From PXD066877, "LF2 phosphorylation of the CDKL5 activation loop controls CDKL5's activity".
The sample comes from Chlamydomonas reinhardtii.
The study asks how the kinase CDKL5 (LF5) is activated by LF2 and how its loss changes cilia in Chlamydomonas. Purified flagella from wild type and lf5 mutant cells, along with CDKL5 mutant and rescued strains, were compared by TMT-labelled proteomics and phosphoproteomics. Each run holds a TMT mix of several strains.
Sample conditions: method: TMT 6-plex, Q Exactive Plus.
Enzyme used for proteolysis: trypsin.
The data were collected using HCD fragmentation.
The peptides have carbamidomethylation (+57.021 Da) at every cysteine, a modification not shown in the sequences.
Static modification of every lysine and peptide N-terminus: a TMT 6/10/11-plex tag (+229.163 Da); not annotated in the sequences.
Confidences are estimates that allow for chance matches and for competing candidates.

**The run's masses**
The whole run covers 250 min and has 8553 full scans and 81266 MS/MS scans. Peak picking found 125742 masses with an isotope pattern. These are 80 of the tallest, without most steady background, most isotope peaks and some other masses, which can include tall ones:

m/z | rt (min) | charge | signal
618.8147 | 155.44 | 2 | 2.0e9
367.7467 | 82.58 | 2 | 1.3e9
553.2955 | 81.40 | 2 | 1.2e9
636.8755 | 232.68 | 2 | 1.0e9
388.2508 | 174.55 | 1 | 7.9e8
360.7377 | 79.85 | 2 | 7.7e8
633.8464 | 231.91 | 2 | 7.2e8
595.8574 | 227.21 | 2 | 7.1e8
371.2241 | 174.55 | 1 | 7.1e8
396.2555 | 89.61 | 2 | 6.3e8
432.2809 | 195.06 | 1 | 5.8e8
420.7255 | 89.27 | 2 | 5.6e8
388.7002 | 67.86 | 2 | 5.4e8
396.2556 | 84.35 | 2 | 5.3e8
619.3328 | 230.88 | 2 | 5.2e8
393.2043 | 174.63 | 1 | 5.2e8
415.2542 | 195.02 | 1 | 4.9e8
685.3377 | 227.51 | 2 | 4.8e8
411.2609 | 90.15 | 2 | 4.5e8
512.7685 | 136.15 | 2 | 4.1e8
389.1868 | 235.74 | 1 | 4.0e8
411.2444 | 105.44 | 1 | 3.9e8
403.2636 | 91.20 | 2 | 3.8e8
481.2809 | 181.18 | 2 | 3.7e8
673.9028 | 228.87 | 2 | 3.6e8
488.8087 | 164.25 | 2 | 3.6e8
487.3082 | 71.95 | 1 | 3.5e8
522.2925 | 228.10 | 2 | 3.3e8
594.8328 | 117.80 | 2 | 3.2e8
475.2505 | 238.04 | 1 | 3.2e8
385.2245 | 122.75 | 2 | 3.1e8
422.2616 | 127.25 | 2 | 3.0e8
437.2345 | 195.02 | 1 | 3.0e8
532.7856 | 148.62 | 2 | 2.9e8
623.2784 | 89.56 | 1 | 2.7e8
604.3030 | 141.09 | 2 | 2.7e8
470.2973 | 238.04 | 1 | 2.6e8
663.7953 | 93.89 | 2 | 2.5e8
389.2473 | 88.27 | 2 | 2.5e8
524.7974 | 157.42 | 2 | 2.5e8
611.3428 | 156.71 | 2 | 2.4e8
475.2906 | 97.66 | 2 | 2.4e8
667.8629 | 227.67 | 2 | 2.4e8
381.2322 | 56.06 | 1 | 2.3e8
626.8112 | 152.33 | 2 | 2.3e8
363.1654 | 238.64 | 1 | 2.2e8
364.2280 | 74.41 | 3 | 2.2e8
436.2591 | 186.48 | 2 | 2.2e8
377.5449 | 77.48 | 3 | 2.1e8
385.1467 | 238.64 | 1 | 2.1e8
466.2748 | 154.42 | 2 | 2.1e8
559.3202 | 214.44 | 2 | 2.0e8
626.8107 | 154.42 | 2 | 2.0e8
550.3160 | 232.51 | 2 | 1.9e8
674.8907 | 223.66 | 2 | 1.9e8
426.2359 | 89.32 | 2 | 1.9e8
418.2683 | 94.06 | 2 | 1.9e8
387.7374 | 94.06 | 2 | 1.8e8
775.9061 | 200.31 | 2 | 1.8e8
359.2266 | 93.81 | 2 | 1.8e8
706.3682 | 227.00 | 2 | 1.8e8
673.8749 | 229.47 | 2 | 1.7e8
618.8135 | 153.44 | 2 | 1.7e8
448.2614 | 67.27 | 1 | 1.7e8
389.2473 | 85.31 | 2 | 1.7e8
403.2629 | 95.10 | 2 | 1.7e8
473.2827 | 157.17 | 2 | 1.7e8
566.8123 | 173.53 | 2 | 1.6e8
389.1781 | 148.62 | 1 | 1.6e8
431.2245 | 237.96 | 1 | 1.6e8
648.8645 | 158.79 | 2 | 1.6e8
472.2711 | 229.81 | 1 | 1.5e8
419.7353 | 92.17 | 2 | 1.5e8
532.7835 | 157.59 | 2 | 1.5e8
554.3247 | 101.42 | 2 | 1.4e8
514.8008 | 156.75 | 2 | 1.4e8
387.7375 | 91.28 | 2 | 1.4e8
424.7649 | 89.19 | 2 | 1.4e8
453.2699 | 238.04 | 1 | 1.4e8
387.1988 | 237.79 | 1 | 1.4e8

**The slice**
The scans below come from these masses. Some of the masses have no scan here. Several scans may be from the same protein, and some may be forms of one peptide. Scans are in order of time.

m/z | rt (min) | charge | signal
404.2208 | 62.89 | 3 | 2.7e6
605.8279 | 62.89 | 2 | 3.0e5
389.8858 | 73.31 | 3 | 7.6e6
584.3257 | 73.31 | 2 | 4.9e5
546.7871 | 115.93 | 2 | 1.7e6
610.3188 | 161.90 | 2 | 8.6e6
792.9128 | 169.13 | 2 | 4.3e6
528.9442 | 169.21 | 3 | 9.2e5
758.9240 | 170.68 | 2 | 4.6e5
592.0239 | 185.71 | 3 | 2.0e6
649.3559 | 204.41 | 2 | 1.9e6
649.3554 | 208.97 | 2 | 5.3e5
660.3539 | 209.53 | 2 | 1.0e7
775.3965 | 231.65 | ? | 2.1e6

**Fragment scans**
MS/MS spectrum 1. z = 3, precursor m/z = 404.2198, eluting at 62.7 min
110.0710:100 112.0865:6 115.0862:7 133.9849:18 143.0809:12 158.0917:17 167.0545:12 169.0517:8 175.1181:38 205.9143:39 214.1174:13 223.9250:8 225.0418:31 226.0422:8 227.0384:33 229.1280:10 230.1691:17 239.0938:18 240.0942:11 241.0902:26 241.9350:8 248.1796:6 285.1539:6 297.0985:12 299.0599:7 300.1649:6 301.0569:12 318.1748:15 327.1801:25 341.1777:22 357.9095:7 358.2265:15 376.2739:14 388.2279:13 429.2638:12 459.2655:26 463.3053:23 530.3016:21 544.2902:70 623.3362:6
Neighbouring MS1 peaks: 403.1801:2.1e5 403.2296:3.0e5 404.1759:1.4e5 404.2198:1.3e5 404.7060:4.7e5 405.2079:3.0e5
Peptide call: QADHAAAAAR
Confidence: 99%
Other possibilities: nothing close
Assigned peaks:
110.0710,imm(H)
112.0865,imm(R-NH3)
115.0862,int AA-CO
143.0809,int AA
158.0917,y1-NH3
175.1181,y1
214.1174,int AAA
229.1280,y2-NH3
230.1691,cleaved tag
285.1539,int AAAA
300.1649,y3-NH3
341.1777,b4^2
358.2265,b1
388.2279,y4
429.2638,b2
459.2655,y5
530.3016,y6
544.2902,b3

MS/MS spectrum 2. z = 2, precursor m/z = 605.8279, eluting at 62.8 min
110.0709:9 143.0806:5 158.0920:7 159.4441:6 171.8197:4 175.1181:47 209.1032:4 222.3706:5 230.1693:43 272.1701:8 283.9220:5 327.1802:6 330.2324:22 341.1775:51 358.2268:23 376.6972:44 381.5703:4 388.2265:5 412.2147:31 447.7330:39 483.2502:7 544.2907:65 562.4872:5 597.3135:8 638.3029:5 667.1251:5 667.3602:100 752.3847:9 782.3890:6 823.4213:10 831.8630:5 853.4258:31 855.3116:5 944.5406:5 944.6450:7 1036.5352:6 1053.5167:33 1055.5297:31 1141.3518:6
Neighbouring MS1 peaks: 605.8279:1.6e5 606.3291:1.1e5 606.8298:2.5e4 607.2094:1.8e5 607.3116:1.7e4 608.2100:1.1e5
Same neutral mass as scan 1, at another charge and at about the same time. Shared peaks include scan 1's b1, b3, y1 and y4.
Peptide call: QADHAAAAAR
Confidence: 99%
Other possibilities: nothing close
Assigned peaks:
110.0709,imm(H)
143.0806,int AA
158.0920,y1-NH3
175.1181,y1
209.1032,int HA
230.1693,cleaved tag
330.2324,a1
358.2268,b1
376.6972,b5^2
388.2265,y4
412.2147,b6^2
447.7330,b7^2
483.2502,b8^2
544.2907,b3
597.3135,precursor-NH3^2
667.3602,y7
752.3847,b5
782.3890,y8
823.4213,b6
853.4258,y9
1036.5352,b9

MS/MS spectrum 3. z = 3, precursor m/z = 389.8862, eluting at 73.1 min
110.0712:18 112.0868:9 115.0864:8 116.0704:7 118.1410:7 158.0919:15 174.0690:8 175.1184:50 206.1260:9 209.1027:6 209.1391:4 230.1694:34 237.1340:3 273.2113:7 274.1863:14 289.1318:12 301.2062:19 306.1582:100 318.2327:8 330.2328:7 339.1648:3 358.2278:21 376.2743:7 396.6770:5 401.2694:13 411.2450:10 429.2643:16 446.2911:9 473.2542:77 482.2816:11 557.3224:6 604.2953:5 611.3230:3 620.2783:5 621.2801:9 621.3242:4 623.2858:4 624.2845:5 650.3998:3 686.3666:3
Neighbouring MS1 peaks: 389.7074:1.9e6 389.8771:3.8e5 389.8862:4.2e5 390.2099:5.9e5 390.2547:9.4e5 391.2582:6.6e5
Peptide call: AQQEAHVR
Confidence: 99%
Other possibilities: nothing close
Assigned peaks:
110.0712,imm(H)
112.0868,imm(R-NH3)
158.0919,y1-NH3
175.1184,y1
206.1260,y3^2
230.1694,cleaved tag
273.2113,a1
274.1863,y2
301.2062,b1
401.2694,a2
411.2450,y3
429.2643,b2
482.2816,y4
557.3224,b3
611.3230,y5
686.3666,b4

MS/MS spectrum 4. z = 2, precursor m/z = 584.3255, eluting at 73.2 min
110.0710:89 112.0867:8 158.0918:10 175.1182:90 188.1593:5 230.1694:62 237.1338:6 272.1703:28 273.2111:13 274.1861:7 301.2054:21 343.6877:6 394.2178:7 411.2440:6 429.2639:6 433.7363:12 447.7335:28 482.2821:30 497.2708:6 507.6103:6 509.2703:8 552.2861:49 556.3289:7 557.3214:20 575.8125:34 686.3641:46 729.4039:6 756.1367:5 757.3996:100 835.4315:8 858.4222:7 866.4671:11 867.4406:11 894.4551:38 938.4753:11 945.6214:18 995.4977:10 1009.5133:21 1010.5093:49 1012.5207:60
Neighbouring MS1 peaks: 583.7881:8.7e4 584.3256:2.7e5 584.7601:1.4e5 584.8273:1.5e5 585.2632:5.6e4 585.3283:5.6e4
The same neutral mass as scan 3, in a different charge state and at about the same time. Recurring here: scan 3's b1, b2, b3, b4, y1, y2, y3 and y4.
Peptide call: AQQEAHVR
Confidence: 99%
Other possibilities: nothing close
Assigned peaks:
110.0710,imm(H)
112.0867,imm(R-NH3)
158.0918,y1-NH3
175.1182,y1
230.1694,cleaved tag
237.1338,int HV
273.2111,a1
274.1861,y2
301.2054,b1
394.2178,y3-NH3
411.2440,y3
429.2639,b2
447.7335,b6^2
482.2821,y4
497.2708,b7^2
557.3214,b3
575.8125,precursor-NH3^2
686.3641,b4
729.4039,a5
757.3996,b5
866.4671,a6
867.4406,y7
894.4551,b6

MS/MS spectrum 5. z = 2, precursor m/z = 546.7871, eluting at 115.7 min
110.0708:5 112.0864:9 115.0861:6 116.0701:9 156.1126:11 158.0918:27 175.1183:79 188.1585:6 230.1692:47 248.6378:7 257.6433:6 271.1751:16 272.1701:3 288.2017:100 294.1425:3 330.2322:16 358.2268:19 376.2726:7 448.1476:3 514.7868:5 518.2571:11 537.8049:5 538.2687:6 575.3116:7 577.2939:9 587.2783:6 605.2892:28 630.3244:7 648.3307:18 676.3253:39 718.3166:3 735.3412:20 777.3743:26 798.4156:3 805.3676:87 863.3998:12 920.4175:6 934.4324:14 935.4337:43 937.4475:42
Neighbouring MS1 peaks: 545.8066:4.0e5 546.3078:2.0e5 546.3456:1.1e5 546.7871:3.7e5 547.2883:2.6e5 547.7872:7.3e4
Peptide call: QCSAELR
Confidence: 99%
Other possibilities: nothing close
Assigned peaks:
112.0864,imm(R-NH3)
158.0918,y1-NH3
175.1183,y1
230.1692,cleaved tag
271.1751,y2-NH3
288.2017,y2
330.2322,a1
358.2268,b1
448.1476,int CSAE
518.2571,b2
538.2687,precursor-NH3^2
575.3116,y5
577.2939,a3
587.2783,b3-H2O
605.2892,b3
648.3307,a4
676.3253,b4
718.3166,y6-NH3
735.3412,y6
777.3743,a5
805.3676,b5

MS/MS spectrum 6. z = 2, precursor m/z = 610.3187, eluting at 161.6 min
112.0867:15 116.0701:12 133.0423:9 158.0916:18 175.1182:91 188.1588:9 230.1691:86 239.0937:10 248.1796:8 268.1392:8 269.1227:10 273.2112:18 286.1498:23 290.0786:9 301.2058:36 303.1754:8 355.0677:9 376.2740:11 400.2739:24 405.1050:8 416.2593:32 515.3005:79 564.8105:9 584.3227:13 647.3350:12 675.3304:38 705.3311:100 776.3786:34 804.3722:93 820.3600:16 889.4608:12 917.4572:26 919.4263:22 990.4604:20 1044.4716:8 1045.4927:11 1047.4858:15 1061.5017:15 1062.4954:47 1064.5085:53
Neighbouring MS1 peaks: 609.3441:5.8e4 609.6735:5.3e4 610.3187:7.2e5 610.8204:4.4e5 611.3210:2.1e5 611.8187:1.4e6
Peptide call: AVDCELQR
Confidence: 99%
Other possibilities: nothing close
Assigned peaks:
112.0867,imm(R-NH3)
133.0423,imm(C(cam))
158.0916,y1-NH3
175.1182,y1
230.1691,cleaved tag
273.2112,a1
286.1498,y2-NH3
290.0786,int CE
301.2058,b1
303.1754,y2
400.2739,b2
405.1050,int DCE
416.2593,y3
515.3005,b3
647.3350,a4
675.3304,b4
705.3311,y5
776.3786,a5
804.3722,b5
820.3600,y6
889.4608,a6
917.4572,b6
919.4263,y7

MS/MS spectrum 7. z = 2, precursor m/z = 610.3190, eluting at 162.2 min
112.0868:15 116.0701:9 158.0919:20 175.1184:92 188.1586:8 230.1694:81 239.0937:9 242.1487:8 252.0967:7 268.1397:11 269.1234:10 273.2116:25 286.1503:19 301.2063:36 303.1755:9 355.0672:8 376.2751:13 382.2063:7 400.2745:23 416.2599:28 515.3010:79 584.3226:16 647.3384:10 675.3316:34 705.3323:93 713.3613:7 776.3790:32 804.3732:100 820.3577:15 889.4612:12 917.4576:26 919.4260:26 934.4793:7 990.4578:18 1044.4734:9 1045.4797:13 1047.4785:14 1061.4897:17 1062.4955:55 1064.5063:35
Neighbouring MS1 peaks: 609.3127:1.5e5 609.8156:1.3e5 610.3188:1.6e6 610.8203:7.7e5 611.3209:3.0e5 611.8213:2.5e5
Same precursor as scan 6. Recurring here: scan 6's b5, b6, y1, y2, y3, y5, y6 and y7.
Peptide call: AVDCELQR
Confidence: 99%
Other possibilities: nothing close
Assigned peaks:
112.0868,imm(R-NH3)
158.0919,y1-NH3
175.1184,y1
230.1694,cleaved tag
242.1487,int LQ
273.2116,a1
286.1503,y2-NH3
301.2063,b1
303.1755,y2
400.2745,b2
416.2599,y3
515.3010,b3
647.3384,a4
675.3316,b4
705.3323,y5
776.3790,a5
804.3732,b5
820.3577,y6
889.4612,a6
917.4576,b6
919.4260,y7

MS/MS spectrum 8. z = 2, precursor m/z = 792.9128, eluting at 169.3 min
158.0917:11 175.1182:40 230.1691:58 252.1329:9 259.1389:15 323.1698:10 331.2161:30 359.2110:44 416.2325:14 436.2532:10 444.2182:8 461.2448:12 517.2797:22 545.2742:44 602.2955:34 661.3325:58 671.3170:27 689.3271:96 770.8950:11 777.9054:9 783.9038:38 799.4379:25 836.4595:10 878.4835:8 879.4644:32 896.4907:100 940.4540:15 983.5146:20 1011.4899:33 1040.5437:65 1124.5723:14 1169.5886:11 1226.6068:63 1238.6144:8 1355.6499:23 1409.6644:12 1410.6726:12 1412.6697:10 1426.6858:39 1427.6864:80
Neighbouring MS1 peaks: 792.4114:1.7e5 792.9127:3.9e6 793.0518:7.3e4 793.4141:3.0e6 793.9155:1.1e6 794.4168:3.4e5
Peptide call: EGEGSPPGALGGATR
Confidence: 99%
Other possibilities: nothing close
Assigned peaks:
158.0917,y1-NH3
175.1182,y1
230.1691,cleaved tag
252.1329,int PPG
259.1389,y2-NH3
323.1698,int PPGA
331.2161,a1
359.2110,b1
416.2325,b2
436.2532,int PPGAL
444.2182,y5-NH3
461.2448,y5
517.2797,a3
545.2742,b3
602.2955,b4
661.3325,a5
671.3170,b5-H2O
689.3271,b5
783.9038,precursor-H2O^2
799.4379,y9
878.4835,y10-H2O
879.4644,y10-NH3
896.4907,y10
940.4540,b8
983.5146,y11
1011.4899,b9
1040.5437,y12
1124.5723,b10
1169.5886,y13
1226.6068,y14
1238.6144,b12

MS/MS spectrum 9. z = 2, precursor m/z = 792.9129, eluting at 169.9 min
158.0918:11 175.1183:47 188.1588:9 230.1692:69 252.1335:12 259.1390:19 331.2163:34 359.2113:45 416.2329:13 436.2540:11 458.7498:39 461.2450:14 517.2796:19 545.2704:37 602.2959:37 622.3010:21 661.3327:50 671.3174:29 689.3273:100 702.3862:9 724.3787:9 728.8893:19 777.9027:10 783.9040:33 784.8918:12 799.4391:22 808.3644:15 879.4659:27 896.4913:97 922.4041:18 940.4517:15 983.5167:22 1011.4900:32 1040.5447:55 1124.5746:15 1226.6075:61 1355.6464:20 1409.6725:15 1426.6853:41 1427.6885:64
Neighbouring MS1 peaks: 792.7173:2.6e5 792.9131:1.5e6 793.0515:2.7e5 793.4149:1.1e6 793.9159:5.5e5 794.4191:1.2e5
The same precursor as scan 8. The peaks in common include scan 8's b10, y1, y5, y9, y10, y11, y12 and y14.
Peptide call: EGEGSPPGALGGATR
Confidence: 99%
Other possibilities: nothing close
Assigned peaks:
158.0918,y1-NH3
175.1183,y1
230.1692,cleaved tag
252.1335,int PPG
259.1390,y2-NH3
331.2163,a1
359.2113,b1
416.2329,b2
436.2540,int PPGAL
461.2450,y5
517.2796,a3
545.2704,b3
602.2959,b4
661.3327,a5
671.3174,b5-H2O
689.3273,b5
702.3862,y8
783.9040,precursor-H2O^2
799.4391,y9
879.4659,y10-NH3
896.4913,y10
940.4517,b8
983.5167,y11
1011.4900,b9
1040.5447,y12
1124.5746,b10
1226.6075,y14

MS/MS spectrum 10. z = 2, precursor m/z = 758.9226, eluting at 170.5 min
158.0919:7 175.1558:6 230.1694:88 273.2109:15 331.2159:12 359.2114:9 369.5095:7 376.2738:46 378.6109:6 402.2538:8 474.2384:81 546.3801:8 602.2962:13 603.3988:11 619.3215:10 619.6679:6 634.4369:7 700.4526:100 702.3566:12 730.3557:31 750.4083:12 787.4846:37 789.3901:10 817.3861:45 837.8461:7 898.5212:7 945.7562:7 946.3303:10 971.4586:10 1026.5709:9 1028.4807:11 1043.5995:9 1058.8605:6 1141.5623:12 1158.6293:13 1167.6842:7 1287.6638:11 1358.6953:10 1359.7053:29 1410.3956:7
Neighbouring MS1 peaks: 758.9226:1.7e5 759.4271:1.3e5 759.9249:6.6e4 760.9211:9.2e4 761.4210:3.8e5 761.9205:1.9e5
Peptide call: EDQQSPGGLK
Confidence: 99%
Other possibilities: nothing close
Assigned peaks:
230.1694,cleaved tag
331.2159,a1
359.2114,b1
376.2738,y1
474.2384,b2
546.3801,y3
602.2962,b3
603.3988,y4
700.4526,y5
702.3566,a4
730.3557,b4
750.4083,precursor-NH3^2
787.4846,y6
789.3901,a5
817.3861,b5
898.5212,y7-NH3
971.4586,b7
1026.5709,y8-NH3
1028.4807,b8
1043.5995,y8
1141.5623,b9
1158.6293,y9

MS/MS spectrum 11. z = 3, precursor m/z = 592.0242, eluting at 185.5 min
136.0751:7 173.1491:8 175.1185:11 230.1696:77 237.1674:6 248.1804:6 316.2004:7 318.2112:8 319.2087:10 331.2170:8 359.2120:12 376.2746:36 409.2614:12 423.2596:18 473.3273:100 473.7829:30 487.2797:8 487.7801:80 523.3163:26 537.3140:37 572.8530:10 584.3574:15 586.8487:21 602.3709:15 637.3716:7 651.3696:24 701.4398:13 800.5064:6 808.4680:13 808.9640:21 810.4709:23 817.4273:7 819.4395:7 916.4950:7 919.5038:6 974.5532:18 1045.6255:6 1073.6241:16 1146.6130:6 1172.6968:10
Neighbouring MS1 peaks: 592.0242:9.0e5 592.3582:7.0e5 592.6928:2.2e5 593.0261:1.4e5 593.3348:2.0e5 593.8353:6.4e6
Peptide call: EKEEVVEPK
Confidence: 99%
Other possibilities: nothing close
Assigned peaks:
230.1696,cleaved tag
237.1674,y2^2
331.2170,a1
359.2120,b1
376.2746,y1
423.2596,b3^2
473.3273,y2
487.7801,b4^2
537.3140,b5^2
584.3574,y3-H2O
586.8487,b6^2
602.3709,y3
651.3696,b7^2
701.4398,y4
800.5064,y5
974.5532,b4
1045.6255,a5
1073.6241,b5
1172.6968,b6

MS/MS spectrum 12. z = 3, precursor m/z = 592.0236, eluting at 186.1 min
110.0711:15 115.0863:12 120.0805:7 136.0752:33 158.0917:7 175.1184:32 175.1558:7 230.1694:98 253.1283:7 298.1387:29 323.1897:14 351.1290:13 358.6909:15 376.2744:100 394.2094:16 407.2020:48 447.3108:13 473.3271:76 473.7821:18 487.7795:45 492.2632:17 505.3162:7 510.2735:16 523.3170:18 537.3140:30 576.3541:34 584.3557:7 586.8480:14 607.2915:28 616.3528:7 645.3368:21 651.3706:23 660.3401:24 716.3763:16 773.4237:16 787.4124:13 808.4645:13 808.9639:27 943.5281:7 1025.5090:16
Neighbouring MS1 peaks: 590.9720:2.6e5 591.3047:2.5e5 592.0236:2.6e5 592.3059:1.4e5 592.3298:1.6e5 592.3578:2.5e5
The same precursor as scan 11. Recurring here: scan 11's b4^2, b5^2, b6^2, b7^2, y1 and y2.
Peptide call: EKEEVVEPK
Confidence: 99%
Other possibilities: nothing close
Assigned peaks:
230.1694,cleaved tag
376.2744,y1
473.3271,y2
487.7795,b4^2
537.3140,b5^2
584.3557,y3-H2O
586.8480,b6^2
616.3528,int KEE
651.3706,b7^2

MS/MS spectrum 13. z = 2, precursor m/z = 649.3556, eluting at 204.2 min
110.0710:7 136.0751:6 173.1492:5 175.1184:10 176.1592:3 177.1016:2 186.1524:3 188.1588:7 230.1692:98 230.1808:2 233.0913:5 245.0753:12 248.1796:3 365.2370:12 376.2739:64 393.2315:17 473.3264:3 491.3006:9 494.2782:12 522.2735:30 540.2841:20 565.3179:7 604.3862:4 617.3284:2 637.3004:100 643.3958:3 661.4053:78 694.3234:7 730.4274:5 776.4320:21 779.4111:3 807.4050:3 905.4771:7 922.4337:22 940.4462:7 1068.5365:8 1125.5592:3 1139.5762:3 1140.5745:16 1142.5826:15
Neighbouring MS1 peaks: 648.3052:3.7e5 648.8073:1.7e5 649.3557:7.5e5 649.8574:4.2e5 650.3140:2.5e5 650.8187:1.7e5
Peptide call: YEN(deam)GLDK
Confidence: 99%
Other possibilities: nothing close
Assigned peaks:
136.0751,imm(Y)
230.1692,cleaved tag
245.0753,int EN(deam)
365.2370,a1
376.2739,y1
393.2315,b1
491.3006,y2
494.2782,a2
522.2735,b2
604.3862,y3
637.3004,b3
643.3958,y4-H2O
661.4053,y4
694.3234,b4
776.4320,y5
779.4111,a5
807.4050,b5
905.4771,y6
922.4337,b6

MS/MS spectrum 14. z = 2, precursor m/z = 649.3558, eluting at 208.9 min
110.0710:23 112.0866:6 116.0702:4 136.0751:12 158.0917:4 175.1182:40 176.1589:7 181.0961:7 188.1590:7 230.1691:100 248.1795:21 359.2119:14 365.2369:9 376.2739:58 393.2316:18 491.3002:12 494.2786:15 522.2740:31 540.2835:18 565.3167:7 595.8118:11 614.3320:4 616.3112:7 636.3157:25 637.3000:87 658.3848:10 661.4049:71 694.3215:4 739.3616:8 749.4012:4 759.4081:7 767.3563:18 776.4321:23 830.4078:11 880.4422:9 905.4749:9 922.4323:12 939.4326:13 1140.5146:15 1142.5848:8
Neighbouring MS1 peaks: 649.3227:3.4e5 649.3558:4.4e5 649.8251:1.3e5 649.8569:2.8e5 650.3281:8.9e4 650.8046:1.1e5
Same precursor as scan 13, but 5 min later. The peaks in common include that scan's b3, b4, b6, y1, y2, y4, y5 and y6.
Peptide call: YEN(deam)GLDK
Confidence: 99%
Other possibilities: nothing close
Assigned peaks:
136.0751,imm(Y)
230.1691,cleaved tag
365.2369,a1
376.2739,y1
393.2316,b1
491.3002,y2
494.2786,a2
522.2740,b2
637.3000,b3
661.4049,y4
694.3215,b4
759.4081,y5-NH3
776.4321,y5
905.4749,y6
922.4323,b6

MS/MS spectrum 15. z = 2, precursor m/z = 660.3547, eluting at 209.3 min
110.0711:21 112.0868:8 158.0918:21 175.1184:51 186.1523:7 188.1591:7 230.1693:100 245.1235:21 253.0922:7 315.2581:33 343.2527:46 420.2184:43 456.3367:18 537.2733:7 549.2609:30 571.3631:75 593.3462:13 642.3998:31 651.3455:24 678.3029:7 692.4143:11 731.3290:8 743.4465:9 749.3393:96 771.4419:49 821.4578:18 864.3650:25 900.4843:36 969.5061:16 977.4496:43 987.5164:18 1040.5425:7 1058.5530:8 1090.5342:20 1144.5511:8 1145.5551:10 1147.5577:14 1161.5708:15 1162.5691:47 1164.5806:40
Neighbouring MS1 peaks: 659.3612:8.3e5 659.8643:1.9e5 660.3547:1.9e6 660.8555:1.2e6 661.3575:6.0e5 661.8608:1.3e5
Peptide call: LLDAEESASR
Confidence: 99%
Other possibilities: nothing close
Assigned peaks:
112.0868,imm(R-NH3)
158.0918,y1-NH3
175.1184,y1
230.1693,cleaved tag
245.1235,y2-NH3
315.2581,a1
343.2527,b1
420.2184,y4
456.3367,b2
549.2609,y5
571.3631,b3
642.3998,b4
651.3455,precursor-H2O^2
678.3029,y6
731.3290,y7-H2O
743.4465,a5
749.3393,y7
771.4419,b5
864.3650,y8
900.4843,b6
969.5061,b7-H2O
977.4496,y9
987.5164,b7
1040.5425,b8-H2O
1058.5530,b8

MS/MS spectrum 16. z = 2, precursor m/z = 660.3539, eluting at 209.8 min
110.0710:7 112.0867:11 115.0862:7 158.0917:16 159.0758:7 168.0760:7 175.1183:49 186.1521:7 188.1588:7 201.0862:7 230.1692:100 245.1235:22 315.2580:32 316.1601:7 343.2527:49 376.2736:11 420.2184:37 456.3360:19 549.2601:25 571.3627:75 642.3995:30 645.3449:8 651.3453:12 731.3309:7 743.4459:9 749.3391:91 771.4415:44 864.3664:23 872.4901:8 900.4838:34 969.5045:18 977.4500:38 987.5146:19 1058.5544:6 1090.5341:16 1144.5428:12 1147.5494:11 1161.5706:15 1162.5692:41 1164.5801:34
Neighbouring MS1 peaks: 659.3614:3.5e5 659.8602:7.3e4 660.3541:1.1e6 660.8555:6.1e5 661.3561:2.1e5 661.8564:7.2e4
The same precursor as scan 15. Recurring here: scan 15's b7, b8, y1, y4, y5, y7, y8 and y9.
Peptide call: LLDAEESASR
Confidence: 99%
Other possibilities: nothing close
Assigned peaks:
112.0867,imm(R-NH3)
158.0917,y1-NH3
159.0758,int SA
175.1183,y1
201.0862,int AE
230.1692,cleaved tag
245.1235,y2-NH3
315.2580,a1
316.1601,y3-NH3
343.2527,b1
420.2184,y4
456.3360,b2
549.2601,y5
571.3627,b3
642.3995,b4
651.3453,precursor-H2O^2
731.3309,y7-H2O
743.4459,a5
749.3391,y7
771.4415,b5
864.3664,y8
872.4901,a6
900.4838,b6
969.5045,b7-H2O
977.4500,y9
987.5146,b7
1058.5544,b8

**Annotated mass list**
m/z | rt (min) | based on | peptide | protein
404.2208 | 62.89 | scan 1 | QADHAAAAAR | AAA+ ATPase domain-containing protein (A0A2K3E2Q0)
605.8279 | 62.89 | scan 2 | QADHAAAAAR | AAA+ ATPase domain-containing protein (A0A2K3E2Q0)
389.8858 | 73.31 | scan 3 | AQQEAHVR | AAA+ ATPase domain-containing protein (A0A2K3E2Q0)
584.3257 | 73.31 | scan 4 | AQQEAHVR | AAA+ ATPase domain-containing protein (A0A2K3E2Q0)
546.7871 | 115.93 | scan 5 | QCSAELR | AAA+ ATPase domain-containing protein (A0A2K3E2Q0)
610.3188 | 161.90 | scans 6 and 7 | AVDCELQR | AAA+ ATPase domain-containing protein (A0A2K3E2Q0)
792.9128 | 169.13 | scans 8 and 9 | EGEGSPPGALGGATR | AAA+ ATPase domain-containing protein (A0A2K3CYE9)
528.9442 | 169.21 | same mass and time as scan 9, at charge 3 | EGEGSPPGALGGATR | AAA+ ATPase domain-containing protein (A0A2K3CYE9)
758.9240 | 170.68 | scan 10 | EDQQSPGGLK | AAA+ ATPase domain-containing protein (A0A2K3CYE9)
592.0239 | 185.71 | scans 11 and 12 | EKEEVVEPK | AAA+ ATPase domain-containing protein (A0A2K3E2Q0)
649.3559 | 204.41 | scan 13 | YEN(deam)GLDK | AAA+ ATPase domain-containing protein (A0A2K3E2Q0)
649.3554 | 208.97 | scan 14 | YEN(deam)GLDK | AAA+ ATPase domain-containing protein (A0A2K3E2Q0)
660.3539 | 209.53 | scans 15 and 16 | LLDAEESASR | AAA+ ATPase domain-containing protein (A0A2K3E2Q0)
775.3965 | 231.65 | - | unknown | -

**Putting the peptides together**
- Scans 1, 2, 3, 4, 5, 6, 7, 11, 12, 13, 14, 15 and 16: 7 peptides of AAA+ ATPase domain-containing protein (CHLRE_02g107350v5, A0A2K3E2Q0). These scans cover residues 109-116, 1294-1303, 1790-1796, 2933-2940, 3344-3350, 3389-3397 and 3407-3416 of its 4906 residues.
- Scans 8, 9 and 10: 2 peptides of AAA+ ATPase domain-containing protein (CHLRE_14g627576v5, A0A2K3CYE9). These scans cover residues 5-14 and 116-130 of its 4191 residues.